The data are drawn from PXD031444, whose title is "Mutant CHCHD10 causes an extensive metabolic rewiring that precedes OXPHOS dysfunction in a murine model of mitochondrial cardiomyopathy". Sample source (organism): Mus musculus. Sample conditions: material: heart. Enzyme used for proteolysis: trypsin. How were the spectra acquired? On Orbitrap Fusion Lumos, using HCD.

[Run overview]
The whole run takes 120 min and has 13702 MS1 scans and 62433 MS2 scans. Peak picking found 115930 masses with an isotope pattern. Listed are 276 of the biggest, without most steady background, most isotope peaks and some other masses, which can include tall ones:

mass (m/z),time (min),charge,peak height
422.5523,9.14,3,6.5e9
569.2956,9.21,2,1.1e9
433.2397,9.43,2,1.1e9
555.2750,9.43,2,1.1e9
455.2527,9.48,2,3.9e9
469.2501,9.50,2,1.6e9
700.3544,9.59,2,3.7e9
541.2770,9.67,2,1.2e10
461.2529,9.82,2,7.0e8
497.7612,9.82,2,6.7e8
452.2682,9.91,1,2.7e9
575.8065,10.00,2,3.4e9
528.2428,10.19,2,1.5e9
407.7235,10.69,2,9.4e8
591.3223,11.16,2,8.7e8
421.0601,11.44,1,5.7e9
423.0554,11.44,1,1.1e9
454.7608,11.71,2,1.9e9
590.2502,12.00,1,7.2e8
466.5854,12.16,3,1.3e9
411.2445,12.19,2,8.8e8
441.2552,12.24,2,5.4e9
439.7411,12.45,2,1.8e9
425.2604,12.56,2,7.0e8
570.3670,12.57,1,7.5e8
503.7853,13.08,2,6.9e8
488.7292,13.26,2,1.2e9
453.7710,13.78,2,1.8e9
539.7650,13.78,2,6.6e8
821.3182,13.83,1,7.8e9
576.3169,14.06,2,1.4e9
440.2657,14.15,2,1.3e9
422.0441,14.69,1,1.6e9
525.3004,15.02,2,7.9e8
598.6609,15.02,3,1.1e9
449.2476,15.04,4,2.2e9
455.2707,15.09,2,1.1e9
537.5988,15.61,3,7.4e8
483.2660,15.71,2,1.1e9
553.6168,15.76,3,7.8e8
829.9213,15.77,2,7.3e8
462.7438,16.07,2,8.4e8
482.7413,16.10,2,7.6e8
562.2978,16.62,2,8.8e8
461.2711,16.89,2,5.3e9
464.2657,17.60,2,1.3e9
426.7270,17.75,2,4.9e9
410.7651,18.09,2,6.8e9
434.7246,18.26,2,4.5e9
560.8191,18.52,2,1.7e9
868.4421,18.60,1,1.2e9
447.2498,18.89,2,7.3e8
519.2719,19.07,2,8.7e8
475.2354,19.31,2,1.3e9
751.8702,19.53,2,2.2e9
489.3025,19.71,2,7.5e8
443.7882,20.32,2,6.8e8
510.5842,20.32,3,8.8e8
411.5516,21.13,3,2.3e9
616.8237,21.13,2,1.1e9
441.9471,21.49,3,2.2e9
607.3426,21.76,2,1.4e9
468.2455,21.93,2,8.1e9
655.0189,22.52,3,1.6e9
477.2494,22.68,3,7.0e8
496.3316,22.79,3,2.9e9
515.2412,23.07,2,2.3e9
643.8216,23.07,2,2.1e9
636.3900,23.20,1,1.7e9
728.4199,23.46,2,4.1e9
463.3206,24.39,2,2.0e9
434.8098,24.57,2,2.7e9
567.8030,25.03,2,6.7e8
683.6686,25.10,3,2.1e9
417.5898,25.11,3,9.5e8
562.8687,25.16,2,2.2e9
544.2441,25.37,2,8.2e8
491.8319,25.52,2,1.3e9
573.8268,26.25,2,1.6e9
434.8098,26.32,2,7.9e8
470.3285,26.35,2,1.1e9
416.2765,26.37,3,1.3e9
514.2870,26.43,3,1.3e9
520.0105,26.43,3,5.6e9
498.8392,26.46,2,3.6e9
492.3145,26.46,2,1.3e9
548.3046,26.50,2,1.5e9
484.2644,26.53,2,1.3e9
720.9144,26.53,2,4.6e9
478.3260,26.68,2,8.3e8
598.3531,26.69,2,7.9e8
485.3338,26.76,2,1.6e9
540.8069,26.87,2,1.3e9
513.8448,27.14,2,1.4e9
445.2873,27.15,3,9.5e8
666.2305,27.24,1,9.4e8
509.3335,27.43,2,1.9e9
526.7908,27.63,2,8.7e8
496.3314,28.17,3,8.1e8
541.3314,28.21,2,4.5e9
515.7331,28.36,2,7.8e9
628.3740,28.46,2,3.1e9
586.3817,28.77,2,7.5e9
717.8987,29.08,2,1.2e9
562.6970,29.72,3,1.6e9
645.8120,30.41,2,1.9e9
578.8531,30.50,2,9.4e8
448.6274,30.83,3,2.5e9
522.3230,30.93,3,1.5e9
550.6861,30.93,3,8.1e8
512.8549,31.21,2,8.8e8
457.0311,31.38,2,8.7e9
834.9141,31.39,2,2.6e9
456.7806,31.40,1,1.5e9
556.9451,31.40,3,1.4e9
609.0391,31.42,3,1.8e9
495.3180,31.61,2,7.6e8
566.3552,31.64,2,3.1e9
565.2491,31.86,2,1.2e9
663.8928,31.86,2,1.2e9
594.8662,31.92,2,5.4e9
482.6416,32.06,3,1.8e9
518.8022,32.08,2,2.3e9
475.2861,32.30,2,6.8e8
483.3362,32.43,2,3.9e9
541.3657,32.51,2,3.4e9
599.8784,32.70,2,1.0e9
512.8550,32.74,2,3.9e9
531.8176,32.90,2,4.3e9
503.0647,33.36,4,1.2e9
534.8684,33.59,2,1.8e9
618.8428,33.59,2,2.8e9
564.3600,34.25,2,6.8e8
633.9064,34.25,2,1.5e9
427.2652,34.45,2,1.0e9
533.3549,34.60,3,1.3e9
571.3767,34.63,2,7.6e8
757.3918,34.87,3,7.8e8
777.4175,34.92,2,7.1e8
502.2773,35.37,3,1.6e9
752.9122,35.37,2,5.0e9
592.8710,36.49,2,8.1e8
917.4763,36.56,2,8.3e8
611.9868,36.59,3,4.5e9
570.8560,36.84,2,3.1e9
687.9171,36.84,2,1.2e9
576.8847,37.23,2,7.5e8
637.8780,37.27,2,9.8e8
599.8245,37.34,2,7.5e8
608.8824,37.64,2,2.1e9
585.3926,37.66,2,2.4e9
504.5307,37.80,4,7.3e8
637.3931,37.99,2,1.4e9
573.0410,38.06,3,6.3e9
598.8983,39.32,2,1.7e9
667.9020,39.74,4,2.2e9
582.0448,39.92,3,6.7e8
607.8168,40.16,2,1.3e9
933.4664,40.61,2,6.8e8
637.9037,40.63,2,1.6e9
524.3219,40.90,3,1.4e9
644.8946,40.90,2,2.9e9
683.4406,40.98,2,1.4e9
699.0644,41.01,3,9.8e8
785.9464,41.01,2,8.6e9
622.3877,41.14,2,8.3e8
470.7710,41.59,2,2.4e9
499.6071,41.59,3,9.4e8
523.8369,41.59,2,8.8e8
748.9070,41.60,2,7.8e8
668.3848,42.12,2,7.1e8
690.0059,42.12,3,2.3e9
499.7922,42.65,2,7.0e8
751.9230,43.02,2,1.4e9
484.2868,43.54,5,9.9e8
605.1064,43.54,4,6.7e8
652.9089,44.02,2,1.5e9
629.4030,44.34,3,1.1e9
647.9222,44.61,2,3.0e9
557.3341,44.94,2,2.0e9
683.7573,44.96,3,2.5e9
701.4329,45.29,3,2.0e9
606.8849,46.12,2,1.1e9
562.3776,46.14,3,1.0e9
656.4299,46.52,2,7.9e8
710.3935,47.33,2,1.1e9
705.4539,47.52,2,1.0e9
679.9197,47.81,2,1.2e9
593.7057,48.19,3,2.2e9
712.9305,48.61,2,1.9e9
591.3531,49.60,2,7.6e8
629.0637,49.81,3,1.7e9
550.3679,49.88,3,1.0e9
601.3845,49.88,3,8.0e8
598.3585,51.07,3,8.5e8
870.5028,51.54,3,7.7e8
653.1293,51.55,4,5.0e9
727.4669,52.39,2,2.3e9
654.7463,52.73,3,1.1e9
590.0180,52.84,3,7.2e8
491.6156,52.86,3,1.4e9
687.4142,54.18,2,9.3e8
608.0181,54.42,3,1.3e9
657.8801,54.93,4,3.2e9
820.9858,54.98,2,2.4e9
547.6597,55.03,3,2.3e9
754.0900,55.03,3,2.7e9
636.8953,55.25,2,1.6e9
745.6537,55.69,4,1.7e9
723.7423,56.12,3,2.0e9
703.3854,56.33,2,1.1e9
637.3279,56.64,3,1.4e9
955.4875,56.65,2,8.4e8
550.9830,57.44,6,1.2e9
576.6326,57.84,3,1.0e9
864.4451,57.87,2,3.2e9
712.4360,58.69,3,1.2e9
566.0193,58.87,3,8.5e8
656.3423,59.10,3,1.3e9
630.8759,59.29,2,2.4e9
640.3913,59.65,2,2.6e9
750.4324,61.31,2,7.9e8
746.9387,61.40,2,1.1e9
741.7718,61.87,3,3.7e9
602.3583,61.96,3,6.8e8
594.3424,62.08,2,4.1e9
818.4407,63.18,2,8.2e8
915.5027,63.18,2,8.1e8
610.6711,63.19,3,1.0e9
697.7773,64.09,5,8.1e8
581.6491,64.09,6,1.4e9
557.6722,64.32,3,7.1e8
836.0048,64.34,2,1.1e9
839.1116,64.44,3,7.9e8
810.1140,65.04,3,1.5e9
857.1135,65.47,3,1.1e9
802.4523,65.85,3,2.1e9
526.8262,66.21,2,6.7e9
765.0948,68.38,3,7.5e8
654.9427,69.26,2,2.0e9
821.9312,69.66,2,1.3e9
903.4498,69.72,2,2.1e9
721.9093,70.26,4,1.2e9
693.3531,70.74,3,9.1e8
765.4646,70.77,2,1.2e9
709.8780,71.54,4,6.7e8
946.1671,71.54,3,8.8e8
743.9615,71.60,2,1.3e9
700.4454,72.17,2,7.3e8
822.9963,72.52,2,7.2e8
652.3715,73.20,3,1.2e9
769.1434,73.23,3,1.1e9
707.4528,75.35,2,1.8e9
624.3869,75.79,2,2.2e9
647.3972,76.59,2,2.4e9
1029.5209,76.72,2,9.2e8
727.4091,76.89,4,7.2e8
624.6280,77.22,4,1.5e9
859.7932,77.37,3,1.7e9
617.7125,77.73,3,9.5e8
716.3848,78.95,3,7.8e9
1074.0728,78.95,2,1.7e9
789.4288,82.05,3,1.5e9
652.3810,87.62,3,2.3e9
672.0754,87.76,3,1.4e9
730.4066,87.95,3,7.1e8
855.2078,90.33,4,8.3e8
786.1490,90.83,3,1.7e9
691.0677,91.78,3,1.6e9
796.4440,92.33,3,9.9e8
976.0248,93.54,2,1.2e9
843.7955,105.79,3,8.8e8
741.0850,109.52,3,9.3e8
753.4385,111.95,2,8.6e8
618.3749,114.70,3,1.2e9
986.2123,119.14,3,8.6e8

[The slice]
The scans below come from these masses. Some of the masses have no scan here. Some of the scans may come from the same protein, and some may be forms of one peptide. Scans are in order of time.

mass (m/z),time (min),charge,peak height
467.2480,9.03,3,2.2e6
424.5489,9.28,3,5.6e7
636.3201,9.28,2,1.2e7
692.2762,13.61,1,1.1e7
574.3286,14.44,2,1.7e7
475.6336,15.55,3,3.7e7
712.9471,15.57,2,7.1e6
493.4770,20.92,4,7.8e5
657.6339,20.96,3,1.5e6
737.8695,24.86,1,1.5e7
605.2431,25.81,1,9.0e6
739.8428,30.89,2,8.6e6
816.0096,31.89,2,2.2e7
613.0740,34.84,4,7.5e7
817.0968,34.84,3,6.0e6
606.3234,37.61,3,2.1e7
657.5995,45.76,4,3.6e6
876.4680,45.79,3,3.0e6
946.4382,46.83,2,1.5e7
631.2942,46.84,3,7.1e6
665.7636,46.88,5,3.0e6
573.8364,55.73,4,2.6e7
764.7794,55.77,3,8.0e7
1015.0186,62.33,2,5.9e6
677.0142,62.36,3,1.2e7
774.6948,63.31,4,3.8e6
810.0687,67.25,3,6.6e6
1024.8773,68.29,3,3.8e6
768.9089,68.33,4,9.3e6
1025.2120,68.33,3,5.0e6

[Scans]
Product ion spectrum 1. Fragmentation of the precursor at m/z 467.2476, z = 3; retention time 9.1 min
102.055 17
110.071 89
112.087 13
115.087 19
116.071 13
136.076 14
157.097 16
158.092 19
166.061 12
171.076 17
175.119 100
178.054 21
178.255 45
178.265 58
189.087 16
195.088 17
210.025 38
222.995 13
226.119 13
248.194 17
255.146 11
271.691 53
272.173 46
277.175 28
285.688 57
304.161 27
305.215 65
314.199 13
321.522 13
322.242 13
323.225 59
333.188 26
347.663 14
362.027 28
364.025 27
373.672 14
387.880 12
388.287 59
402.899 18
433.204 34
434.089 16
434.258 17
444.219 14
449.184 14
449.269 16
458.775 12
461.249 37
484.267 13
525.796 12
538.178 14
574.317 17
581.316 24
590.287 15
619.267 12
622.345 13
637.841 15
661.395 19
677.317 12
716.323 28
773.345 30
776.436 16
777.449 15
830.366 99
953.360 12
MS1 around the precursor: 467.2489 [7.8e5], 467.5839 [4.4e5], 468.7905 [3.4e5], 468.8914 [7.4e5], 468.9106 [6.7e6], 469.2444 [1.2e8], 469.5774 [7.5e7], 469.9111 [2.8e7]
Hits:
  [TMTpro]-KHGGPADEER (0.80)
  K[TMTpro]HGGPADEER (0.10)
The site of the modification is ambiguous.
Assigned peaks under the best match: 175.119 -> y1; 830.366 -> y8; 110.071 -> immonium H; 305.215 -> intact tag; 285.688 -> b2^2+; 461.249 -> parent-H2O^3+; 433.204 -> y3; 773.345 -> y7; 277.175 -> b2-NH3^2+; 716.323 -> y6; 304.161 -> y2; 158.092 -> y1-NH3; 102.055 -> immonium E; 226.119 -> int GPA; 314.199 -> b3^2+; 112.087 -> immonium R-NH3; 484.267 -> b7^2+; 619.267 -> y5

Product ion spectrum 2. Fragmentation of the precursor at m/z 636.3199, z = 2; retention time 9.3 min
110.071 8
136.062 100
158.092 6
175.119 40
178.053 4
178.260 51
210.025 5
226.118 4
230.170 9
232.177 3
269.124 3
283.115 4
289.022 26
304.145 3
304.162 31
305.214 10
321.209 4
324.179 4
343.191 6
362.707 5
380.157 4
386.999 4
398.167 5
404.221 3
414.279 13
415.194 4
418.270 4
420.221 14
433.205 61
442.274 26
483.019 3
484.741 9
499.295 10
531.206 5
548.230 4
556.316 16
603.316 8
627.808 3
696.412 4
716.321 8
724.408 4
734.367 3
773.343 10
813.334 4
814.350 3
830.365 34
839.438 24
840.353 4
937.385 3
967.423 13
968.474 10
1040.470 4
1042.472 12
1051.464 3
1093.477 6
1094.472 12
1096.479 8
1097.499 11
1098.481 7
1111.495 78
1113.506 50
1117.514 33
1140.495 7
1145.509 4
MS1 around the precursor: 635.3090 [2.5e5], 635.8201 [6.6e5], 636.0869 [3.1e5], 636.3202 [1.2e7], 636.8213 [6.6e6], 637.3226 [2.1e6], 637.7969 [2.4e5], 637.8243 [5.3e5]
Hits:
  [TMTpro]-HGGPADEER (0.99)
Assigned peaks: 433.205 -> y3; 175.119 -> y1; 830.365 -> y8; 304.162 -> y2; 442.274 -> b1; 839.438 -> b6; 556.316 -> b3; 420.221 -> b6^2+; 414.279 -> a1; 305.214 -> intact tag; 499.295 -> b2; 773.343 -> y7; 968.474 -> b7; 484.741 -> b7^2+; 716.321 -> y6; 110.071 -> immonium H; 158.092 -> y1-NH3; 362.707 -> b5^2+; 531.206 -> y4-NH3; 813.334 -> y8-NH3; 724.408 -> b5; 226.118 -> int GPA; 548.230 -> y4; 415.194 -> y3-H2O; 696.412 -> a5; 627.808 -> parent-NH3^2+

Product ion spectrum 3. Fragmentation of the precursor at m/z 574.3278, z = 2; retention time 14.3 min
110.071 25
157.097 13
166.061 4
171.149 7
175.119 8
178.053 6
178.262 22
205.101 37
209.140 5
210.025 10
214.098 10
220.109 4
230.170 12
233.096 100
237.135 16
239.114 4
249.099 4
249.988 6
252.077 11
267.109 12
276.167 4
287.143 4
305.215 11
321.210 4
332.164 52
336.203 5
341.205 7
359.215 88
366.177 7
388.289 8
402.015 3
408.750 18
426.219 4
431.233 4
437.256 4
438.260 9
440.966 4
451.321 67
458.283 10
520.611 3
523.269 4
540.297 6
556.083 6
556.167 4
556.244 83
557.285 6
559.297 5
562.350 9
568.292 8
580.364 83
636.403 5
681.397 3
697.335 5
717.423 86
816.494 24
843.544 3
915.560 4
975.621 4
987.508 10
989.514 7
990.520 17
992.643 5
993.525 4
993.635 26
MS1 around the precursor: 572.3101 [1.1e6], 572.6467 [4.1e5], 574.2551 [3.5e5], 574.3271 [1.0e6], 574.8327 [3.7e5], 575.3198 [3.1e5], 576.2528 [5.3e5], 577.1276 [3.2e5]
Hits:
  TMVVHEK[TMTpro] (0.95)
Assigned peaks: 233.096 -> b2; 717.423 -> y3; 580.364 -> y2; 451.321 -> y1; 332.164 -> b3; 205.101 -> a2; 110.071 -> immonium H; 816.494 -> y4; 408.750 -> y4^2+; 237.135 -> int VH; 267.109 -> int HE; 305.215 -> intact tag; 458.283 -> y5^2+; 562.350 -> y2-H2O; 568.292 -> b5; 366.177 -> int VHE; 540.297 -> a5; 336.203 -> int VVH; 697.335 -> b6; 209.140 -> int VH-CO; 431.233 -> b4; 915.560 -> y5; 239.114 -> int HE-CO; 249.099 -> int HE-H2O

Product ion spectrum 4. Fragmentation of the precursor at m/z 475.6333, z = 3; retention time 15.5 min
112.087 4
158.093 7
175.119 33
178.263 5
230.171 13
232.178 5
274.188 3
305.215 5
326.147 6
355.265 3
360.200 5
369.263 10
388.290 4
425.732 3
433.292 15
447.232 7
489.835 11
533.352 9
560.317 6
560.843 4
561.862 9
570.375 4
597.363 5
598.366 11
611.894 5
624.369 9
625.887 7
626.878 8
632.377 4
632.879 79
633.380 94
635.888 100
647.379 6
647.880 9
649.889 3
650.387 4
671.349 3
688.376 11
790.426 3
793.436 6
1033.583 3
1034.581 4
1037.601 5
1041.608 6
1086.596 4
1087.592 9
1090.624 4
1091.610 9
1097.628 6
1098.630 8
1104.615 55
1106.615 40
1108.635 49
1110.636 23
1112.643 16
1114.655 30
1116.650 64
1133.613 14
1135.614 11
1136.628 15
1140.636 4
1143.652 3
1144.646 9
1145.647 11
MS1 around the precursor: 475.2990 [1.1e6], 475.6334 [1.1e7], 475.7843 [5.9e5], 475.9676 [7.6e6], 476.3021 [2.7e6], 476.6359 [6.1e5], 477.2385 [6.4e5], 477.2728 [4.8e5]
Hits:
  [TMTpro]-K[TMTpro]QLSGQR (0.90)
Assigned peaks: 175.119 -> y1; 433.292 -> b2^2+; 489.835 -> b3^2+; 688.376 -> y6; 369.263 -> b1^2+; 533.352 -> b4^2+; 561.862 -> b5^2+; 158.093 -> y1-NH3; 447.232 -> y4; 625.887 -> b6^2+; 560.317 -> y5; 360.200 -> y3; 305.215 -> intact tag; 112.087 -> immonium R-NH3; 671.349 -> y6-NH3

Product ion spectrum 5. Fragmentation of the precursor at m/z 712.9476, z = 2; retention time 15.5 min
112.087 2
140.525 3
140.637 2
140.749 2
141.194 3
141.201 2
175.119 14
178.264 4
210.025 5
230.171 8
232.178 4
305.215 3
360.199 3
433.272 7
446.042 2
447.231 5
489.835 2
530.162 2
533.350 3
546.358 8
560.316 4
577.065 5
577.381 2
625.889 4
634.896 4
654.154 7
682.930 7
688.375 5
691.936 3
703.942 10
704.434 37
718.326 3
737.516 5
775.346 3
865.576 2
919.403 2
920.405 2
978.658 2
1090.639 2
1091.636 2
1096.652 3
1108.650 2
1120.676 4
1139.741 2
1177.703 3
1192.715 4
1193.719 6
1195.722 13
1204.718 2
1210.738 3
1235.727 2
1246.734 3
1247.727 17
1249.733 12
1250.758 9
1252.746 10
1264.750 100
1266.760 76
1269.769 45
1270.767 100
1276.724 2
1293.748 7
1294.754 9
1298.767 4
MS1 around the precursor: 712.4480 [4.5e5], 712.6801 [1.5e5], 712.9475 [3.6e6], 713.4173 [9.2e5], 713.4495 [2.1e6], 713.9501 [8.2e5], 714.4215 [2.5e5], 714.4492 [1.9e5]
The same neutral mass as scan 4, at another charge and at about the same time. Recurring here: scan 4's b4^2+, b6^2+, y1, y3, y4, y5 and y6.
Hits:
  [TMTpro]-K[TMTpro]QLSGQR (0.99)
Assigned peaks: 704.434 -> parent-NH3^2+; 175.119 -> y1; 703.942 -> parent-H2O^2+; 737.516 -> b1; 688.375 -> y6; 447.231 -> y4; 625.889 -> b6^2+; 560.316 -> y5; 360.199 -> y3; 305.215 -> intact tag; 533.350 -> b4^2+; 865.576 -> b2; 112.087 -> immonium R-NH3; 978.658 -> b3

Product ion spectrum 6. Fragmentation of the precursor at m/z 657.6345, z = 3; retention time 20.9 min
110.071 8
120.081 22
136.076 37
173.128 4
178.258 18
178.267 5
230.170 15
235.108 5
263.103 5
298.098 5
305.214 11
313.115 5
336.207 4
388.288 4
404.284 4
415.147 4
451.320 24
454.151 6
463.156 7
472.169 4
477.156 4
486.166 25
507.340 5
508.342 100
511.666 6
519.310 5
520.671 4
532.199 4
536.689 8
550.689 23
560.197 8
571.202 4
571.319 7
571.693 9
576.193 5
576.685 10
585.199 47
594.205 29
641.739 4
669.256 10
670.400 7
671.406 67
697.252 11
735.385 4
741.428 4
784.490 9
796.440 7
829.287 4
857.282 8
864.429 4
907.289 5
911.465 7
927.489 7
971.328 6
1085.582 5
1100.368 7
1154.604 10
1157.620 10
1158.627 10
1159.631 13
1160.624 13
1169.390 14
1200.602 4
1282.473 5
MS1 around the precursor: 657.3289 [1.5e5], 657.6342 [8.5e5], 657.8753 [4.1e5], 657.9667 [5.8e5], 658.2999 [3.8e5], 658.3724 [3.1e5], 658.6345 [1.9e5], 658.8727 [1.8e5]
Hits:
  FDC[Carbamidomethyl]HHC[Carbamidomethyl]NESLYGK[TMTpro] (0.99)
Assigned peaks: 508.342 -> y2; 671.406 -> y3; 585.199 -> b9-H2O^2+; 136.076 -> immonium Y; 594.205 -> b9^2+; 486.166 -> b7^2+; 451.320 -> y1; 550.689 -> b8^2+; 120.081 -> immonium F; 1169.390 -> b9-H2O; 305.214 -> intact tag; 697.252 -> b5; 669.256 -> a5; 784.490 -> y4; 857.282 -> b6; 110.071 -> immonium H; 560.197 -> b4; 1100.368 -> b8; 971.328 -> b7; 1282.473 -> b10-H2O; 235.108 -> a2; 298.098 -> int C[Carbamidomethyl]H; 263.103 -> b2; 336.207 -> y3^2+; 829.287 -> a6; 641.739 -> b10-H2O^2+; 532.199 -> a4

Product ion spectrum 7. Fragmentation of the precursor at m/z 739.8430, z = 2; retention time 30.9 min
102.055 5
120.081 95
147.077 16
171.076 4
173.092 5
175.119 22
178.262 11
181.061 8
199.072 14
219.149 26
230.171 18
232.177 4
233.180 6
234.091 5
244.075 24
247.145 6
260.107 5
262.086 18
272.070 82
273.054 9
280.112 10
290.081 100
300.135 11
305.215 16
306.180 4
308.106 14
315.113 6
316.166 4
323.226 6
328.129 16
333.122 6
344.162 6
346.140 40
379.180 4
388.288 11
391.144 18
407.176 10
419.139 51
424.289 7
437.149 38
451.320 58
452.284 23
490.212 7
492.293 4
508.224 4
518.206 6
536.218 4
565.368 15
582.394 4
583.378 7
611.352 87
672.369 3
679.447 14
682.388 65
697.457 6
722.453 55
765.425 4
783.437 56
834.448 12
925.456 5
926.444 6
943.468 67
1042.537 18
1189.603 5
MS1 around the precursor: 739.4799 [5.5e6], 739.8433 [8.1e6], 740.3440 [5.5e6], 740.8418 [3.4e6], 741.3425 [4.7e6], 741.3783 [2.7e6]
Hits:
  EC[Carbamidomethyl]FVC[Carbamidomethyl]TAC[Carbamidomethyl]K[TMTpro] (0.99)
Assigned peaks: 290.081 -> b2; 120.081 -> immonium F; 611.352 -> y2; 272.070 -> b2-H2O; 943.468 -> y5; 682.388 -> y3; 451.320 -> y1; 783.437 -> y4; 419.139 -> b3-H2O; 437.149 -> b3; 219.149 -> int FV-CO; 262.086 -> a2; 1042.537 -> y6; 305.215 -> intact tag; 308.106 -> int C[Carbamidomethyl]F; 280.112 -> int C[Carbamidomethyl]F-CO; 407.176 -> int C[Carbamidomethyl]FV; 315.113 -> int C[Carbamidomethyl]TA-H2O; 333.122 -> int C[Carbamidomethyl]TA; 518.206 -> b4-H2O; 926.444 -> y5-NH3; 247.145 -> int FV; 925.456 -> y5-H2O; 173.092 -> int TA; 260.107 -> int VC[Carbamidomethyl]; 1189.603 -> y7; 102.055 -> a1; 536.218 -> b4; 765.425 -> y4-H2O; 508.224 -> a4

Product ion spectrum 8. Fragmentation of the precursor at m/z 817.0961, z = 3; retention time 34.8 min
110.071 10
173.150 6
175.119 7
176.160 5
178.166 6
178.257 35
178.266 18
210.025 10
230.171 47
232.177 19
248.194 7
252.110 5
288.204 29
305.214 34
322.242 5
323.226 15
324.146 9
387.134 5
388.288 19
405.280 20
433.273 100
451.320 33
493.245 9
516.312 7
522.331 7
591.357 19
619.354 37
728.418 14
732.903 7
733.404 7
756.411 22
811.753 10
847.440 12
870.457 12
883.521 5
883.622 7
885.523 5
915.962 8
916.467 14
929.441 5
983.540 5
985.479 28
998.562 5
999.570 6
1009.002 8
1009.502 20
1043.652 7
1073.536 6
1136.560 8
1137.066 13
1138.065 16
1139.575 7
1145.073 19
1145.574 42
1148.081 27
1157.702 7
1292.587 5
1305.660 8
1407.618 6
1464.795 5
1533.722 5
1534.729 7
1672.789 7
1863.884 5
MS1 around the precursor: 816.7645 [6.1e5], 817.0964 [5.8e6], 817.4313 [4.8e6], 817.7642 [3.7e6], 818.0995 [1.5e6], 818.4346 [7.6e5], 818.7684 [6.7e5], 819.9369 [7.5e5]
Hits:
  [TMTpro]-QWHNDC[Carbamidomethyl]FNC[Carbamidomethyl]K[TMTpro]K[TMTpro] (0.99)
Assigned peaks: 433.273 -> b1; 619.354 -> b2; 305.214 -> intact tag; 451.320 -> y1; 985.479 -> b5; 756.411 -> b3; 405.280 -> a1; 591.357 -> a2; 916.467 -> y9^2+ 13C; 728.418 -> a3; 870.457 -> b4; 847.440 -> y8^2+; 110.071 -> immonium H; 324.146 -> int WH; 493.245 -> b5^2+; 915.962 -> y9^2+; 1009.002 -> y10^2+; 1157.702 -> y4; 883.622 -> y2; 1043.652 -> y3; 733.404 -> y6^2+ 13C; 522.331 -> y3^2+; 732.903 -> y6^2+; 252.110 -> int HN; 1464.795 -> y6; 1292.587 -> b7

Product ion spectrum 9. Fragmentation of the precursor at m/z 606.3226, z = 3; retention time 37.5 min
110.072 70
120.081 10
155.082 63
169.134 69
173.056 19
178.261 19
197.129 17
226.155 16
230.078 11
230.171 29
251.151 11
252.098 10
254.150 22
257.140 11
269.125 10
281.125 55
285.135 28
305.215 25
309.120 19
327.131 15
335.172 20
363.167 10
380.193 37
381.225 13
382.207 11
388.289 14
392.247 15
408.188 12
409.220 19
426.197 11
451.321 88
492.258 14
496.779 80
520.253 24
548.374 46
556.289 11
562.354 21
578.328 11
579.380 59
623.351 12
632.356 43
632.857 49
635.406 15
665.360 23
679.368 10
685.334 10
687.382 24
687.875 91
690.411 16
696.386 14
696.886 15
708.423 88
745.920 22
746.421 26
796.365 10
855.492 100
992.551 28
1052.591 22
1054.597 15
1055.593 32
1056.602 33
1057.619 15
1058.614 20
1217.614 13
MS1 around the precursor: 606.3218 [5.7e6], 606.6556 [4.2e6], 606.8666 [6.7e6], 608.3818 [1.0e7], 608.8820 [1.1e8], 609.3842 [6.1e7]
Hits:
  GDGPVQGTIHFEQK[TMTpro] (0.99)
Assigned peaks: 855.492 -> y4; 687.875 -> y9-NH3^2+; 708.423 -> y3; 451.321 -> y1; 496.779 -> y5^2+; 110.072 -> immonium H; 169.134 -> int PV-CO; 155.082 -> int GP; 579.380 -> y2; 632.857 -> y8^2+ 13C; 632.356 -> y8^2+; 992.551 -> y5; 285.135 -> int HF; 746.421 -> y10^2+ 13C; 305.215 -> intact tag; 687.382 -> y9-H2O^2+; 254.150 -> int GPV; 745.920 -> y10^2+; 562.354 -> y2-NH3; 173.056 -> b2; 409.220 -> int GTIH; 309.120 -> b4-H2O; 197.129 -> int PV; 690.411 -> y3-H2O; 696.886 -> y9^2+ 13C; 327.131 -> b4; 696.386 -> y9^2+; 623.351 -> y8-H2O^2+; 408.188 -> b5-H2O; 257.140 -> int HF-CO; 230.078 -> b3; 251.151 -> int IH; 426.197 -> b5; 382.207 -> int GPVQ; 120.081 -> immonium F

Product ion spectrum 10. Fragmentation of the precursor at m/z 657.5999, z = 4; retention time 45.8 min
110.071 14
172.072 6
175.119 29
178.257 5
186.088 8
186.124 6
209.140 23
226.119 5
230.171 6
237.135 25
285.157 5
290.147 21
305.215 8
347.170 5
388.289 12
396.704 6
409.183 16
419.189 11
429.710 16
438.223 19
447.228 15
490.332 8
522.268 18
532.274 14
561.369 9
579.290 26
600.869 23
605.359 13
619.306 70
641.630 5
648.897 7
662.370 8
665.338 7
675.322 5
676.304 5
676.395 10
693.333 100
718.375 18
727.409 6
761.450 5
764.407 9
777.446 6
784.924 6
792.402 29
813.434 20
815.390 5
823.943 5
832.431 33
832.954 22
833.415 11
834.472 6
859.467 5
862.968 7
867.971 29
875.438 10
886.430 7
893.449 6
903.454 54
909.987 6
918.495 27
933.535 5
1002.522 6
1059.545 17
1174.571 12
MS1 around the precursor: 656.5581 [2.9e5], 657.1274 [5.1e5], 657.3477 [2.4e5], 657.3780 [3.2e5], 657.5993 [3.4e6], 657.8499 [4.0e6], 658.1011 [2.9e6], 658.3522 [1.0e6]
Hits:
  HVGDLGNVTAGK[TMTpro]DGVANVSIEDR (0.99)
Assigned peaks: 693.333 -> b7; 619.306 -> y5; 903.454 -> y8; 867.971 -> y14^2+; 792.402 -> b8; 175.119 -> y1; 918.495 -> y15^2+; 579.290 -> b6; 237.135 -> b2; 209.140 -> a2; 290.147 -> y2; 813.434 -> b14^2+; 438.223 -> b9-H2O^2+; 718.375 -> y6; 522.268 -> b5; 1059.545 -> y10; 409.183 -> b4; 447.228 -> b9^2+; 110.071 -> immonium H; 532.274 -> y4; 605.359 -> int GK[TMTpro]D; 1174.571 -> y11; 419.189 -> y3; 875.438 -> b9-H2O; 676.395 -> int AGK[TMTpro]D; 764.407 -> a8; 561.369 -> int AGK[TMTpro]; 305.215 -> intact tag; 186.088 -> int AN; 490.332 -> int GK[TMTpro]; 665.338 -> a7; 862.968 -> b15^2+; 886.430 -> y8-NH3; 1002.522 -> y9; 172.072 -> int GN; 784.924 -> b13^2+; 727.409 -> b12^2+; 893.449 -> b9; 396.704 -> b8^2+; 909.987 -> y15-NH3^2+; 823.943 -> y13-NH3^2+; 347.170 -> b7^2+; 676.304 -> b7-NH3; 285.157 -> int LGN; 675.322 -> b7-H2O; 815.390 -> y7-NH3

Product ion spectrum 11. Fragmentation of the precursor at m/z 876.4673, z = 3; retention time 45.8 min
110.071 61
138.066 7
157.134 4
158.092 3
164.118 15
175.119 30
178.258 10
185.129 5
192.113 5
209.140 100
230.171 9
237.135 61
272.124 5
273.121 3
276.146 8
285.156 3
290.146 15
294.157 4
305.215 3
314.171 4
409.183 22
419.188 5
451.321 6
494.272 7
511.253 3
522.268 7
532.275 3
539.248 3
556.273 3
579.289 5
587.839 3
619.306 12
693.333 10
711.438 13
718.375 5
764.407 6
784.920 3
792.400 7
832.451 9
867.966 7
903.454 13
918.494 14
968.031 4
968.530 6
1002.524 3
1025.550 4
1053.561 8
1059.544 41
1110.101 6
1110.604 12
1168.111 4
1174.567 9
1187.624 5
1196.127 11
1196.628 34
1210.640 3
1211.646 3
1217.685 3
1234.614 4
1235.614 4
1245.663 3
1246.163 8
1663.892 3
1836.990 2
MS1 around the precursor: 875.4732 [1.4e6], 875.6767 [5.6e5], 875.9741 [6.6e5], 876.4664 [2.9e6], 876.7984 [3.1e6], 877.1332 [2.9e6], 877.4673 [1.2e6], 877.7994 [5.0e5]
Same neutral mass as scan 10, in a different charge state and at about the same time. Shared peaks include that scan's y5, y6, y8, y9, y10, y11, y14^2+ and y15^2+.
Hits:
  HVGDLGNVTAGK[TMTpro]DGVANVSIEDR (0.99)
Assigned peaks: 209.140 -> a2; 237.135 -> b2; 110.071 -> immonium H; 1059.544 -> y10; 175.119 -> y1; 409.183 -> b4; 290.146 -> y2; 918.494 -> y15^2+; 903.454 -> y8; 619.306 -> y5; 1110.604 -> y19^2+ 13C; 1196.127 -> y21^2+; 693.333 -> b7; 1174.567 -> y11; 832.451 -> y13^2+; 276.146 -> b3-H2O; 1053.561 -> y18^2+; 1246.163 -> y22^2+ 13C; 867.966 -> y14^2+; 494.272 -> a5; 792.400 -> b8; 522.268 -> b5; 1110.101 -> y19^2+; 968.530 -> y16^2+ 13C; 764.407 -> a8; 1187.624 -> y21-NH3^2+; 718.375 -> y6; 272.124 -> int VGD; 579.289 -> b6; 419.188 -> y3; 968.031 -> y16^2+; 294.157 -> b3; 1002.524 -> y9; 285.156 -> int LGN; 1245.663 -> y22^2+; 532.275 -> y4; 305.215 -> intact tag; 1663.892 -> y13; 273.121 -> y2-NH3; 784.920 -> b13^2+; 511.253 -> b11^2+; 158.092 -> y1-NH3

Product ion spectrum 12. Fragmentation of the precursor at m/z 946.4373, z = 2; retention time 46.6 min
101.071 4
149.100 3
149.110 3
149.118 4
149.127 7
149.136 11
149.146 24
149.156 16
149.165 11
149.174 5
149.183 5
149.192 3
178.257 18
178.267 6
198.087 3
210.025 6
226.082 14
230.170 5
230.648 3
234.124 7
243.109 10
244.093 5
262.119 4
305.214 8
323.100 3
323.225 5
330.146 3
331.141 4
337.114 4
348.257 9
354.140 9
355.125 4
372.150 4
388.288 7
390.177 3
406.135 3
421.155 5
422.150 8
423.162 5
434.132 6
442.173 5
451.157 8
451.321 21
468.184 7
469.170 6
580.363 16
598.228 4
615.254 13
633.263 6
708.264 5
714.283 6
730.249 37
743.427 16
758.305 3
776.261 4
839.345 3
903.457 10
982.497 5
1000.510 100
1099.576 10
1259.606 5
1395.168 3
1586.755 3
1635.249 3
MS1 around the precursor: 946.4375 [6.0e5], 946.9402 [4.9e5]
Hits:
  ENQNFC[Carbamidomethyl]VPC[Carbamidomethyl]YEK[TMTpro] (0.99)
Assigned peaks: 1000.510 -> y5; 451.321 -> y1; 743.427 -> y3; 580.363 -> y2; 226.082 -> b2-H2O; 615.254 -> b5-H2O; 1099.576 -> y6; 243.109 -> int NQ; 903.457 -> y4; 354.140 -> b3-H2O; 422.150 -> int NFC[Carbamidomethyl]; 305.214 -> intact tag; 468.184 -> b4-H2O; 234.124 -> int NF-CO; 633.263 -> b5; 469.170 -> b4-NH3; 1259.606 -> y7; 244.093 -> b2; 982.497 -> y5-H2O; 421.155 -> int PC[Carbamidomethyl]Y; 101.071 -> immonium Q; 776.261 -> b6-NH3; 262.119 -> int NF; 355.125 -> b3-NH3; 372.150 -> b3; 390.177 -> int QNF

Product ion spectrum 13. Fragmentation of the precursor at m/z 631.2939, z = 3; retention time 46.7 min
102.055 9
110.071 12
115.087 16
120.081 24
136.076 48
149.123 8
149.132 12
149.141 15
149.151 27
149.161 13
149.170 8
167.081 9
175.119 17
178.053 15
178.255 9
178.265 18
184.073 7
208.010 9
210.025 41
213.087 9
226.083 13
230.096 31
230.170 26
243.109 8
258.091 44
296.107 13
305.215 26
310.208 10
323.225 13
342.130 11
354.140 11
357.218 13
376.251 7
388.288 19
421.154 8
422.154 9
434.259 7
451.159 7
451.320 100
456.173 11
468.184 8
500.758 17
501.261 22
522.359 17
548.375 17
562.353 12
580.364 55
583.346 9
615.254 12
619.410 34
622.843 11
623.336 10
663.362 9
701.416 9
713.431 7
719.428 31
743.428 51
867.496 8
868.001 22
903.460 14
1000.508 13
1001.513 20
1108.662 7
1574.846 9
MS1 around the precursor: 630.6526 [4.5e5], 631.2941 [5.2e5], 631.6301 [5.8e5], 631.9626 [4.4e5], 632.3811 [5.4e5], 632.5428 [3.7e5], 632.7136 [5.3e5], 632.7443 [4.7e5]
The same neutral mass as scan 12, at another charge and at about the same time. Recurring here: that scan's y1, y2, y3, y4 and y5.
Hits:
  ENQNFC[Carbamidomethyl]VPC[Carbamidomethyl]YEK[TMTpro] (0.90)
Assigned peaks: 451.320 -> y1; 580.364 -> y2; 743.428 -> y3; 136.076 -> immonium Y; 305.215 -> intact tag; 120.081 -> immonium F; 500.758 -> y5^2+; 903.460 -> y4; 1000.508 -> y5; 226.083 -> b2-H2O; 615.254 -> b5-H2O; 562.353 -> y2-H2O; 354.140 -> b3-H2O; 102.055 -> a1; 468.184 -> b4-H2O; 421.154 -> int PC[Carbamidomethyl]Y

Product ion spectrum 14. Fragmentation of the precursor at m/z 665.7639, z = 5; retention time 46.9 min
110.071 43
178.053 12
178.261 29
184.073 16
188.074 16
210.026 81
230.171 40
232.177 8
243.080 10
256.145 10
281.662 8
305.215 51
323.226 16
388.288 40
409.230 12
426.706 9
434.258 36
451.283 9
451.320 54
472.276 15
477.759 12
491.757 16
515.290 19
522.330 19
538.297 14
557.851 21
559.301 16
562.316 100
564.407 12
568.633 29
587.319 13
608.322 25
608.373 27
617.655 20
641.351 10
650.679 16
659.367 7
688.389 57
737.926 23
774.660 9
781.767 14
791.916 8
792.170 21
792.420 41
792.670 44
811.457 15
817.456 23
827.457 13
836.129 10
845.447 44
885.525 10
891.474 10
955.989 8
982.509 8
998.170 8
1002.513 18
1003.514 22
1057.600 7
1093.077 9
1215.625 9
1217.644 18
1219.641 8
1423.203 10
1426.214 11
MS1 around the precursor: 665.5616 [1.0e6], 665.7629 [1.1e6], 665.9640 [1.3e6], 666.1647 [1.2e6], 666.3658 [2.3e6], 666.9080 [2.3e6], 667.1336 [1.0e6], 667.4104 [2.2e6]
Hits:
  [TMTpro]-EQPWHK[TMTpro]EC[Carbamidomethyl]FVC[Carbamidomethyl]TAC[Carbamidomethyl]K[TMTpro]K[TMTpro] (0.99)
Assigned peaks: 562.316 -> b2; 688.389 -> y6^2+; 451.320 -> y1; 305.215 -> intact tag; 845.447 -> b4; 110.071 -> immonium H; 434.258 -> b1; 568.633 -> b8^3+; 608.373 -> y5^2+; 817.456 -> a4; 737.926 -> y7^2+; 557.851 -> y4^2+; 617.655 -> b9^3+; 522.330 -> y3^2+; 515.290 -> b7^3+; 491.757 -> b5^2+; 650.679 -> b10^3+; 472.276 -> b6^3+; 811.457 -> y8^2+; 781.767 -> y11^3+; 827.457 -> y12^3+; 891.474 -> y9^2+; 955.989 -> y10^2+; 982.509 -> b5; 659.367 -> b3

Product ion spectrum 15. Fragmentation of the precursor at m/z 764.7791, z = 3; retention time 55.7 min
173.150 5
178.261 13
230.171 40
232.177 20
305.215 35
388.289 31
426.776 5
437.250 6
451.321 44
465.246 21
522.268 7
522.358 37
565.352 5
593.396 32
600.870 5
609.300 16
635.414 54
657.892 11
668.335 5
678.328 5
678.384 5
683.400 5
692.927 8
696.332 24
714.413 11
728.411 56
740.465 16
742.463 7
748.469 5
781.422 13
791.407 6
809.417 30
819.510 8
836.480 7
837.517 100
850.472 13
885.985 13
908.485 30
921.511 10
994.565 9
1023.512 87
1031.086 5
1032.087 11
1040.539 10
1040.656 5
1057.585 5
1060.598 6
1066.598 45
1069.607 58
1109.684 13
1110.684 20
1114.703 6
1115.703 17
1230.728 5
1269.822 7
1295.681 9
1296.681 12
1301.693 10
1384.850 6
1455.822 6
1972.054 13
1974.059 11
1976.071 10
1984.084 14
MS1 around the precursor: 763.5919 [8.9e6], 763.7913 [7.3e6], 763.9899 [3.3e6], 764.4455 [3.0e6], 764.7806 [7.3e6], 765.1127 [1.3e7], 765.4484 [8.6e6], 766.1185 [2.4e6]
Hits:
  [TMTpro]-C[Carbamidomethyl]GSSLVDK[TMTpro]PFAAK[TMTpro] (0.99)
Assigned peaks: 837.517 -> y5; 1023.512 -> b7; 728.411 -> b8^2+; 635.414 -> y6^2+; 451.321 -> y1; 522.358 -> y2; 305.215 -> intact tag; 593.396 -> y3; 908.485 -> b6; 809.417 -> b5; 696.332 -> b4; 465.246 -> b1; 740.465 -> y4; 609.300 -> b3; 850.472 -> b10^2+; 885.985 -> b11^2+; 781.422 -> a5; 921.511 -> b12^2+; 692.927 -> y7^2+; 522.268 -> b2; 742.463 -> y8^2+; 1269.822 -> y6; 437.250 -> a1; 791.407 -> b5-H2O; 1384.850 -> y7; 1455.822 -> b8; 678.328 -> b4-H2O; 748.469 -> int K[TMTpro]PFA; 668.335 -> a4

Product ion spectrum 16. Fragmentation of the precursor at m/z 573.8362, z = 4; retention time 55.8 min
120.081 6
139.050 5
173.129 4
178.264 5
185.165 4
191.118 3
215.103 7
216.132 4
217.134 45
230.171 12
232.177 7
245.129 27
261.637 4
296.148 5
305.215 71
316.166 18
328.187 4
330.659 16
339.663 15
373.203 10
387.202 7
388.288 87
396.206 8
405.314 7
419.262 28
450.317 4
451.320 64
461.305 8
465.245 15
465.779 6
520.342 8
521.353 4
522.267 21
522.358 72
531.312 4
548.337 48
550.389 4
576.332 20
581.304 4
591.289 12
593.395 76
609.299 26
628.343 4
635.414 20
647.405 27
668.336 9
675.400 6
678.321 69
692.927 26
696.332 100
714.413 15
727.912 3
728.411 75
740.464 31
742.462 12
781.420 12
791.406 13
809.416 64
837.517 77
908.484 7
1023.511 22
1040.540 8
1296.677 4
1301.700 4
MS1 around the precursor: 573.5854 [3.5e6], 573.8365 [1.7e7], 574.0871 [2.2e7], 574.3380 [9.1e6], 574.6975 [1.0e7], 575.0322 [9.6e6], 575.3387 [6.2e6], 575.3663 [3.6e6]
The same neutral mass as scan 15, in a different charge state and at about the same time. The peaks in common include that scan's y1, y2, y3, y4, y5, y6^2+, y7^2+ and y8^2+.
Hits:
  [TMTpro]-C[Carbamidomethyl]GSSLVDK[TMTpro]PFAAK[TMTpro] (0.99)
Assigned peaks: 696.332 -> b4; 837.517 -> y5; 593.395 -> y3; 728.411 -> b8^2+; 522.358 -> y2; 305.215 -> intact tag; 678.321 -> b4-H2O; 809.416 -> b5; 451.320 -> y1; 548.337 -> int DK[TMTpro]; 217.134 -> int PF-CO; 740.464 -> y4; 419.262 -> y5^2+; 245.129 -> int PF; 647.405 -> int VDK[TMTpro]; 692.927 -> y7^2+; 609.299 -> b3; 1023.511 -> b7; 522.267 -> b2; 635.414 -> y6^2+; 316.166 -> int PFA; 465.245 -> b1; 791.406 -> b5-H2O; 781.420 -> a5; 742.462 -> y8^2+; 591.289 -> b3-H2O; 668.336 -> a4; 520.342 -> int DK[TMTpro]-CO; 215.103 -> int VD; 908.484 -> b6; 387.202 -> int PFAA; 120.081 -> immonium F; 581.304 -> a3; 328.187 -> int LVD

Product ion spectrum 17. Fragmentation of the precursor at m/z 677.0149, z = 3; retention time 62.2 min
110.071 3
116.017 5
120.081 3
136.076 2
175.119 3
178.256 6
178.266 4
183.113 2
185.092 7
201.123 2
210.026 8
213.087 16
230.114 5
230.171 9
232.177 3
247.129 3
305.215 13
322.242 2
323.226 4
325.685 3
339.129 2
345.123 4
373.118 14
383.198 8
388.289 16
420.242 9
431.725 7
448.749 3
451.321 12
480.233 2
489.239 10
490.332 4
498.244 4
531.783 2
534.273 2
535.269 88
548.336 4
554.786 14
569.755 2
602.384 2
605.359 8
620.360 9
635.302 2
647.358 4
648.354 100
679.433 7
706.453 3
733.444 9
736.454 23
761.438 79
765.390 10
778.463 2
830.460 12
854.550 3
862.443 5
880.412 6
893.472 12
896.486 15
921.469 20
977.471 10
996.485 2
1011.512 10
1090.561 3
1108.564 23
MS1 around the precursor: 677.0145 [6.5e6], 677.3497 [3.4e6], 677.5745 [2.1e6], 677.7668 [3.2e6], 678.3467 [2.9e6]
Hits:
  [TMTpro]-DDILC[Carbamidomethyl]PDC[Carbamidomethyl]GK[TMTpro]DI (0.99)
Assigned peaks: 648.354 -> b3; 535.269 -> b2; 761.438 -> b4; 736.454 -> y4; 1108.564 -> y7; 921.469 -> b5; 213.087 -> int PD; 896.486 -> y5; 554.786 -> y7^2+; 373.118 -> int C[Carbamidomethyl]PD; 305.215 -> intact tag; 893.472 -> a5; 765.390 -> int DC[Carbamidomethyl]GK[TMTpro]; 1011.512 -> y6; 977.471 -> int PDC[Carbamidomethyl]GK[TMTpro]D; 620.360 -> a3; 420.242 -> b1; 733.444 -> a4; 605.359 -> int GK[TMTpro]D; 679.433 -> y3; 185.092 -> int PD-CO; 862.443 -> int PDC[Carbamidomethyl]GK[TMTpro]; 490.332 -> int GK[TMTpro]; 548.336 -> int K[TMTpro]D; 1090.561 -> y7-H2O; 448.749 -> y5^2+; 247.129 -> y2

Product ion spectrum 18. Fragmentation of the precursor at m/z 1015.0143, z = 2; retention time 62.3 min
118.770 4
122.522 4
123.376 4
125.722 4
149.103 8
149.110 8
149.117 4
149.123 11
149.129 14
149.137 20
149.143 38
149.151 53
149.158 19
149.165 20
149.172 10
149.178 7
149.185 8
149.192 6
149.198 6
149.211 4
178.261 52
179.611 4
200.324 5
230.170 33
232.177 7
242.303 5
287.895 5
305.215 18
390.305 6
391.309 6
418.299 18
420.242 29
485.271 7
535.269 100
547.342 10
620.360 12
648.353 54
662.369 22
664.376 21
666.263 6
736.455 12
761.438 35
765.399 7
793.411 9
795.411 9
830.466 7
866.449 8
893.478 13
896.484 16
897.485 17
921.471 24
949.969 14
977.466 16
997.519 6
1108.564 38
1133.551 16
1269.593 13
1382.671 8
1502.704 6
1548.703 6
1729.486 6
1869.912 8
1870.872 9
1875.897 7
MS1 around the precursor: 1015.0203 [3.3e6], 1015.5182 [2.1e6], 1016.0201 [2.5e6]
Same neutral mass as scan 17, in a different charge state and at about the same time. Recurring here: scan 17's b1, b2, b3, b4, b5, y4, y5 and y7.
Hits:
  [TMTpro]-DDILC[Carbamidomethyl]PDC[Carbamidomethyl]GK[TMTpro]DI (0.99)
Assigned peaks: 535.269 -> b2; 648.353 -> b3; 1108.564 -> y7; 761.438 -> b4; 420.242 -> b1; 921.471 -> b5; 305.215 -> intact tag; 897.485 -> y5 13C; 1133.551 -> b7; 896.484 -> y5; 977.466 -> int PDC[Carbamidomethyl]GK[TMTpro]D; 893.478 -> a5; 620.360 -> a3; 736.455 -> y4

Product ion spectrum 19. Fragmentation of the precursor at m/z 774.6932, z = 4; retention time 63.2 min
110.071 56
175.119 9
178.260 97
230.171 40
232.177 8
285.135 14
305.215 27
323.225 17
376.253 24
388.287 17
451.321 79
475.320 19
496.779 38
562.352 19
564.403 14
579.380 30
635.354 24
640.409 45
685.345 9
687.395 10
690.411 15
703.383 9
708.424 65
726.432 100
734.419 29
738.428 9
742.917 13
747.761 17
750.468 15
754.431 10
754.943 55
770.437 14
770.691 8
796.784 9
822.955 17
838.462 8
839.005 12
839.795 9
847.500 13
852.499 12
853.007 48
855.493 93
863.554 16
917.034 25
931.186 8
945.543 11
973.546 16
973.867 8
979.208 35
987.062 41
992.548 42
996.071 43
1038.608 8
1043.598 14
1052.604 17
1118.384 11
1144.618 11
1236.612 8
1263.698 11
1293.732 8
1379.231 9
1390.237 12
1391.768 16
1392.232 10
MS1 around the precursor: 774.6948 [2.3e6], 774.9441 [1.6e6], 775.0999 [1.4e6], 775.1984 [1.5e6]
Compared with scan 9, the neutral mass is about 1278.80 Da heavier. Recurring here: scan 9's y1, y2, y3, y4, y5 and y5^2+.
Hits:
  [TMTpro]-AVC[Carbamidomethyl]VLK[TMTpro]GDGPVQGTIHFEQK[TMTpro] (0.99)
Assigned peaks: 726.432 -> b8^2+; 855.493 -> y4; 451.321 -> y1; 708.424 -> y3; 110.071 -> immonium H; 754.943 -> b9^2+; 853.007 -> b11^2+; 640.409 -> b6^2+; 996.071 -> b14^2+; 992.548 -> y5; 987.062 -> b14-H2O^2+; 496.779 -> y5^2+; 579.380 -> y2; 734.419 -> b4; 305.215 -> intact tag; 917.034 -> b12^2+; 376.253 -> b1; 635.354 -> b3; 475.320 -> b2; 562.352 -> y2-NH3; 747.761 -> b16^3+; 1052.604 -> b15^2+; 822.955 -> y12^2+; 1391.768 -> y9; 690.411 -> y3-H2O; 770.437 -> parent-NH3^4+; 1043.598 -> b15-H2O^2+; 285.135 -> int HF; 847.500 -> b5; 1263.698 -> y8; 945.543 -> b13^2+; 796.784 -> b17^3+; 839.795 -> b18^3+; 770.691 -> parent-NH3^4+ 13C; 838.462 -> y4-NH3

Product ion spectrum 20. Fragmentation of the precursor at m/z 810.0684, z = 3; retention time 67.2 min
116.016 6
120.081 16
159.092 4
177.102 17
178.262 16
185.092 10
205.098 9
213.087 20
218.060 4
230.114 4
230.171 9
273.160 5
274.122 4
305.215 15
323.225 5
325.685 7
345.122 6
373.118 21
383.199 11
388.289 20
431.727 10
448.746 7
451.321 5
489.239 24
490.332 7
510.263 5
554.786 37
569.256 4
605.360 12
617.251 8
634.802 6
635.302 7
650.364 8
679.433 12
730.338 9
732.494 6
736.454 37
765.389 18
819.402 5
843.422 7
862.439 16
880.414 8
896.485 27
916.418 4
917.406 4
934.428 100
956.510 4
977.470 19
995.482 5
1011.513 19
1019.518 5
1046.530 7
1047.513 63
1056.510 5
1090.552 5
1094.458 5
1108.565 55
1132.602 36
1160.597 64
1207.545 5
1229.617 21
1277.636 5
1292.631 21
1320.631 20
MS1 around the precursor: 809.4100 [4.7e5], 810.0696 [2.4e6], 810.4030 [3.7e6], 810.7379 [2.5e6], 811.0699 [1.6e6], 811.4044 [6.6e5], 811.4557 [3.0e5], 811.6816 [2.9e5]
Compared with scan 17, this peptide measures about 399.16 Da heavier. The peaks in common include scan 17's y3, y4, y5, y5^2+, y6, y7 and y7^2+. Shifted by that mass: that scan's b1 to 819.402 (b7 here), b2 to 934.428 (b8 here), b3 to 1047.513 (b9 here), b4 to 1160.597 (b10 here), b5 to 1320.631 (b11 here).
Hits:
  GFLTERDDILC[Carbamidomethyl]PDC[Carbamidomethyl]GK[TMTpro]DI (0.99)
Assigned peaks: 934.428 -> b8; 1160.597 -> b10; 1047.513 -> b9; 1108.565 -> y7; 736.454 -> y4; 554.786 -> y7^2+; 1132.602 -> a10; 896.485 -> y5; 1292.631 -> a11; 373.118 -> int C[Carbamidomethyl]PD; 1320.631 -> b11; 213.087 -> int PD; 1011.513 -> y6; 977.470 -> int PDC[Carbamidomethyl]GK[TMTpro]D; 765.389 -> int DC[Carbamidomethyl]GK[TMTpro]; 177.102 -> a2; 862.439 -> int PDC[Carbamidomethyl]GK[TMTpro]; 120.081 -> immonium F; 305.215 -> intact tag; 605.360 -> int GK[TMTpro]D; 679.433 -> y3; 185.092 -> int PD-CO; 205.098 -> b2; 650.364 -> int C[Carbamidomethyl]GK[TMTpro]; 448.746 -> y5^2+; 635.302 -> y8^2+ 13C; 490.332 -> int GK[TMTpro]; 634.802 -> y8^2+; 819.402 -> b7; 1090.552 -> y7-H2O; 1019.518 -> a9; 917.406 -> b8-NH3; 274.122 -> int LC[Carbamidomethyl]; 218.060 -> int C[Carbamidomethyl]G; 916.418 -> b8-H2O

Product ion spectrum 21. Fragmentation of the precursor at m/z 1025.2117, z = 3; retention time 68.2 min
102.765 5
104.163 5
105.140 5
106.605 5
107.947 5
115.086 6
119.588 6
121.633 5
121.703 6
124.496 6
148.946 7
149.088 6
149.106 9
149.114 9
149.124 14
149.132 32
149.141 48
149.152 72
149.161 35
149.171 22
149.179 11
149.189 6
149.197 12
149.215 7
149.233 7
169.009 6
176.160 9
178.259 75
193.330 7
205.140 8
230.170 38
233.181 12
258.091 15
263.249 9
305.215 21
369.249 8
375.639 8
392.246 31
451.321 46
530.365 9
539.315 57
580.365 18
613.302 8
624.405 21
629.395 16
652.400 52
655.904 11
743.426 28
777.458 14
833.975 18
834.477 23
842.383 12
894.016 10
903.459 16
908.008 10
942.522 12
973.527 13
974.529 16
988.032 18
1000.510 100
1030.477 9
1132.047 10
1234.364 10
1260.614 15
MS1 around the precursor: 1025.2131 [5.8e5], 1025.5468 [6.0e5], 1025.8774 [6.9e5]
Hits:
  [TMTpro]-SFIPK[TMTpro]ENQNFC[Carbamidomethyl]VPC[Carbamidomethyl]YEK[TMTpro] at M+1 (0.75)
  [TMTpro]-SFIPK[TMTpro]EN[Deamidated]QNFC[Carbamidomethyl]VPC[Carbamidomethyl]YEK[TMTpro] (0.15)
  [TMTpro]-SFIPK[TMTpro]ENQN[Deamidated]FC[Carbamidomethyl]VPC[Carbamidomethyl]YEK[TMTpro] (0.05)
Either deamidation, or the instrument picked a heavier isotope.
Assigned peaks under the best match: 1000.510 -> y5; 539.315 -> b2; 652.400 -> b3; 451.321 -> y1; 392.246 -> b1; 743.426 -> y3; 834.477 -> b9^2+ 13C; 305.215 -> intact tag; 624.405 -> a3; 580.365 -> y2; 833.975 -> b9^2+; 903.459 -> y4; 655.904 -> b6^2+

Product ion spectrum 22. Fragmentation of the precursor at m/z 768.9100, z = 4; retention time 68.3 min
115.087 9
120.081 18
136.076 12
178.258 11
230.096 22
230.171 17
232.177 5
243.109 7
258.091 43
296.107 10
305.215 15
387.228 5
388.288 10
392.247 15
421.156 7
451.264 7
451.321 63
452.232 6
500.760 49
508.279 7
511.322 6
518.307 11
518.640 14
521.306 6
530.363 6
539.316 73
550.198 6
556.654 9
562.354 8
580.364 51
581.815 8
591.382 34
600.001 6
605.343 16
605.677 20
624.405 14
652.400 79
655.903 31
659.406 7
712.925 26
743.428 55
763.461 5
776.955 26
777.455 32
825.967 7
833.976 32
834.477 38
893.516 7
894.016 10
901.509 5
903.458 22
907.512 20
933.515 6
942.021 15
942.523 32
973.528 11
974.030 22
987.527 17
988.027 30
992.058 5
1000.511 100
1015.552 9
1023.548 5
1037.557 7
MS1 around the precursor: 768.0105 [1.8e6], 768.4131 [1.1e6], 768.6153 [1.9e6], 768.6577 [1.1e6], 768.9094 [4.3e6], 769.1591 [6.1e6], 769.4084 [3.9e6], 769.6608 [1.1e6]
Compared with scan 12, the neutral mass is about 1180.75 Da heavier. The peaks in common include that scan's y1, y2, y3, y4 and y5.
Hits:
  [TMTpro]-SFIPK[TMTpro]ENQNFC[Carbamidomethyl]VPC[Carbamidomethyl]YEK[TMTpro] (0.99)
Assigned peaks: 1000.511 -> y5; 652.400 -> b3; 539.316 -> b2; 451.321 -> y1; 743.428 -> y3; 580.364 -> y2; 500.760 -> y5^2+; 258.091 -> int PC[Carbamidomethyl]; 834.477 -> b9^2+ 13C; 591.382 -> b5^2+; 777.455 -> b8^2+ 13C; 833.976 -> b9^2+; 655.903 -> b6^2+; 988.027 -> b11^2+ 13C; 712.925 -> b7^2+; 776.955 -> b8^2+; 230.096 -> int PC[Carbamidomethyl]-CO; 903.458 -> y4; 907.512 -> b10^2+; 120.081 -> immonium F; 987.527 -> b11^2+; 392.247 -> b1; 305.215 -> intact tag; 624.405 -> a3; 136.076 -> immonium Y; 1015.552 -> int PK[TMTpro]ENQN; 562.354 -> y2-H2O; 421.156 -> int PC[Carbamidomethyl]Y; 659.406 -> int PK[TMTpro]E; 243.109 -> int NQ; 452.232 -> y4^2+; 530.363 -> int PK[TMTpro]; 511.322 -> a2; 550.198 -> int PC[Carbamidomethyl]YE; 521.306 -> b2-H2O; 901.509 -> int PK[TMTpro]ENQ

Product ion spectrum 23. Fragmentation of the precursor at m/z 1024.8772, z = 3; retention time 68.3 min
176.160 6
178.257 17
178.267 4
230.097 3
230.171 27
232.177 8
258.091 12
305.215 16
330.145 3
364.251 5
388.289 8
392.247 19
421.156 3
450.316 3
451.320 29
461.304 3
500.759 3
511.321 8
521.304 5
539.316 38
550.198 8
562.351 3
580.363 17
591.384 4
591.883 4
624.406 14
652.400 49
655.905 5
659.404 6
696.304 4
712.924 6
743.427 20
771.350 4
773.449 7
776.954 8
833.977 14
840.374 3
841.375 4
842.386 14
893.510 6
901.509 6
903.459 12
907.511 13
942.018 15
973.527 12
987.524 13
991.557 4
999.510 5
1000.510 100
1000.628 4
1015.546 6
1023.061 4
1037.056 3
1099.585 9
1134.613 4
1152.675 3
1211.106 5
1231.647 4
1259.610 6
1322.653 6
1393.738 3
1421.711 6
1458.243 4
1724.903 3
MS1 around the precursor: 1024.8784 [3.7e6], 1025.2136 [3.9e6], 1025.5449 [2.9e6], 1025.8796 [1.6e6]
Same neutral mass as scan 22, in a different charge state and at about the same time. Shared peaks include that scan's b10^2+, b11^2+, y1, y2, y3, y4, y5 and y5^2+.
Hits:
  [TMTpro]-SFIPK[TMTpro]ENQNFC[Carbamidomethyl]VPC[Carbamidomethyl]YEK[TMTpro] (0.99)
Assigned peaks: 1000.510 -> y5; 652.400 -> b3; 539.316 -> b2; 451.320 -> y1; 743.427 -> y3; 392.247 -> b1; 580.363 -> y2; 305.215 -> intact tag; 833.977 -> b9^2+; 624.406 -> a3; 987.524 -> b11^2+; 907.511 -> b10^2+; 903.459 -> y4; 258.091 -> int PC[Carbamidomethyl]; 1099.585 -> y6; 776.954 -> b8^2+; 511.321 -> a2; 550.198 -> int PC[Carbamidomethyl]YE; 773.449 -> int PK[TMTpro]EN; 1259.610 -> y7; 901.509 -> int PK[TMTpro]ENQ; 1015.546 -> int PK[TMTpro]ENQN; 712.924 -> b7^2+; 659.404 -> int PK[TMTpro]E; 655.905 -> b6^2+; 364.251 -> a1; 1211.106 -> y14^2+; 521.304 -> b2-H2O; 591.883 -> b5^2+ 13C; 591.384 -> b5^2+; 421.156 -> int PC[Carbamidomethyl]Y; 1037.056 -> b12^2+; 230.097 -> int PC[Carbamidomethyl]-CO; 562.351 -> y2-H2O; 500.759 -> y5^2+

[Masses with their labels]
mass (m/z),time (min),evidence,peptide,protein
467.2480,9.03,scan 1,[TMTpro]-KHGGPADEER (site uncertain),Sod1
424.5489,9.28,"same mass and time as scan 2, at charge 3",[TMTpro]-HGGPADEER,Sod1
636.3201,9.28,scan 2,[TMTpro]-HGGPADEER,Sod1
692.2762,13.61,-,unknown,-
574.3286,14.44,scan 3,TMVVHEK[TMTpro],Sod1
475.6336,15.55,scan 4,[TMTpro]-K[TMTpro]QLSGQR,Fhl2
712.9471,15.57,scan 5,[TMTpro]-K[TMTpro]QLSGQR,Fhl2
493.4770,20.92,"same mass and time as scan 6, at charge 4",FDC[Carbamidomethyl]HHC[Carbamidomethyl]NESLYGK[TMTpro],Fhl2
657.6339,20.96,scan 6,FDC[Carbamidomethyl]HHC[Carbamidomethyl]NESLYGK[TMTpro],Fhl2
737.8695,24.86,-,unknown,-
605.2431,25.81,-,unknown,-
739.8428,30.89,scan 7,EC[Carbamidomethyl]FVC[Carbamidomethyl]TAC[Carbamidomethyl]K[TMTpro],Fhl2
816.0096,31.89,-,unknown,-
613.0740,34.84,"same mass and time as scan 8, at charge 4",[TMTpro]-QWHNDC[Carbamidomethyl]FNC[Carbamidomethyl]K[TMTpro]K[TMTpro],Fhl2
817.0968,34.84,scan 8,[TMTpro]-QWHNDC[Carbamidomethyl]FNC[Carbamidomethyl]K[TMTpro]K[TMTpro],Fhl2
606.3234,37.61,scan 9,GDGPVQGTIHFEQK[TMTpro],Sod1
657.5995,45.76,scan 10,HVGDLGNVTAGK[TMTpro]DGVANVSIEDR,Sod1
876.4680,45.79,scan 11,HVGDLGNVTAGK[TMTpro]DGVANVSIEDR,Sod1
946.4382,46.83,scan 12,ENQNFC[Carbamidomethyl]VPC[Carbamidomethyl]YEK[TMTpro],Fhl2
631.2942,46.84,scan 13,ENQNFC[Carbamidomethyl]VPC[Carbamidomethyl]YEK[TMTpro],Fhl2
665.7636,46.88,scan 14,[TMTpro]-EQPWHK[TMTpro]EC[Carbamidomethyl]FVC[Carbamidomethyl]TAC[Carbamidomethyl]K[TMTpro]K[TMTpro],Fhl2
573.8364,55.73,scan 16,[TMTpro]-C[Carbamidomethyl]GSSLVDK[TMTpro]PFAAK[TMTpro],Fhl2
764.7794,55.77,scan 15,[TMTpro]-C[Carbamidomethyl]GSSLVDK[TMTpro]PFAAK[TMTpro],Fhl2
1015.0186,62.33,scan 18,[TMTpro]-DDILC[Carbamidomethyl]PDC[Carbamidomethyl]GK[TMTpro]DI,Fhl2
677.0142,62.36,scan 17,[TMTpro]-DDILC[Carbamidomethyl]PDC[Carbamidomethyl]GK[TMTpro]DI,Fhl2
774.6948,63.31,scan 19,[TMTpro]-AVC[Carbamidomethyl]VLK[TMTpro]GDGPVQGTIHFEQK[TMTpro],Sod1
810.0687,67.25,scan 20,GFLTERDDILC[Carbamidomethyl]PDC[Carbamidomethyl]GK[TMTpro]DI,Fhl2
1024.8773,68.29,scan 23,[TMTpro]-SFIPK[TMTpro]ENQNFC[Carbamidomethyl]VPC[Carbamidomethyl]YEK[TMTpro],Fhl2
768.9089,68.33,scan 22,[TMTpro]-SFIPK[TMTpro]ENQNFC[Carbamidomethyl]VPC[Carbamidomethyl]YEK[TMTpro],Fhl2
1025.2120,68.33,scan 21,[TMTpro]-SFIPK[TMTpro]ENQNFC[Carbamidomethyl]VPC[Carbamidomethyl]YEK[TMTpro] at M+1 (uncertain),Fhl2

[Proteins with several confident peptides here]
- Scans 1, 2, 3, 9, 10, 11 and 19: 6 peptides of Superoxide dismutase [Cu-Zn] (Sod1, P08228). These scans cover residues 5-24, 71-103 and 117-123 of its 154 residues.
- Scans 4, 5, 6, 7, 8, 12, 13, 14, 15, 16, 17, 18, 20, 21, 22 and 23: 10 peptides of Four and a half LIM domains protein 2 (Fhl2, O70433). These scans cover residues 5-17, 71-83, 140-156, 178-199, 243-253 and 262-279 of its 279 residues.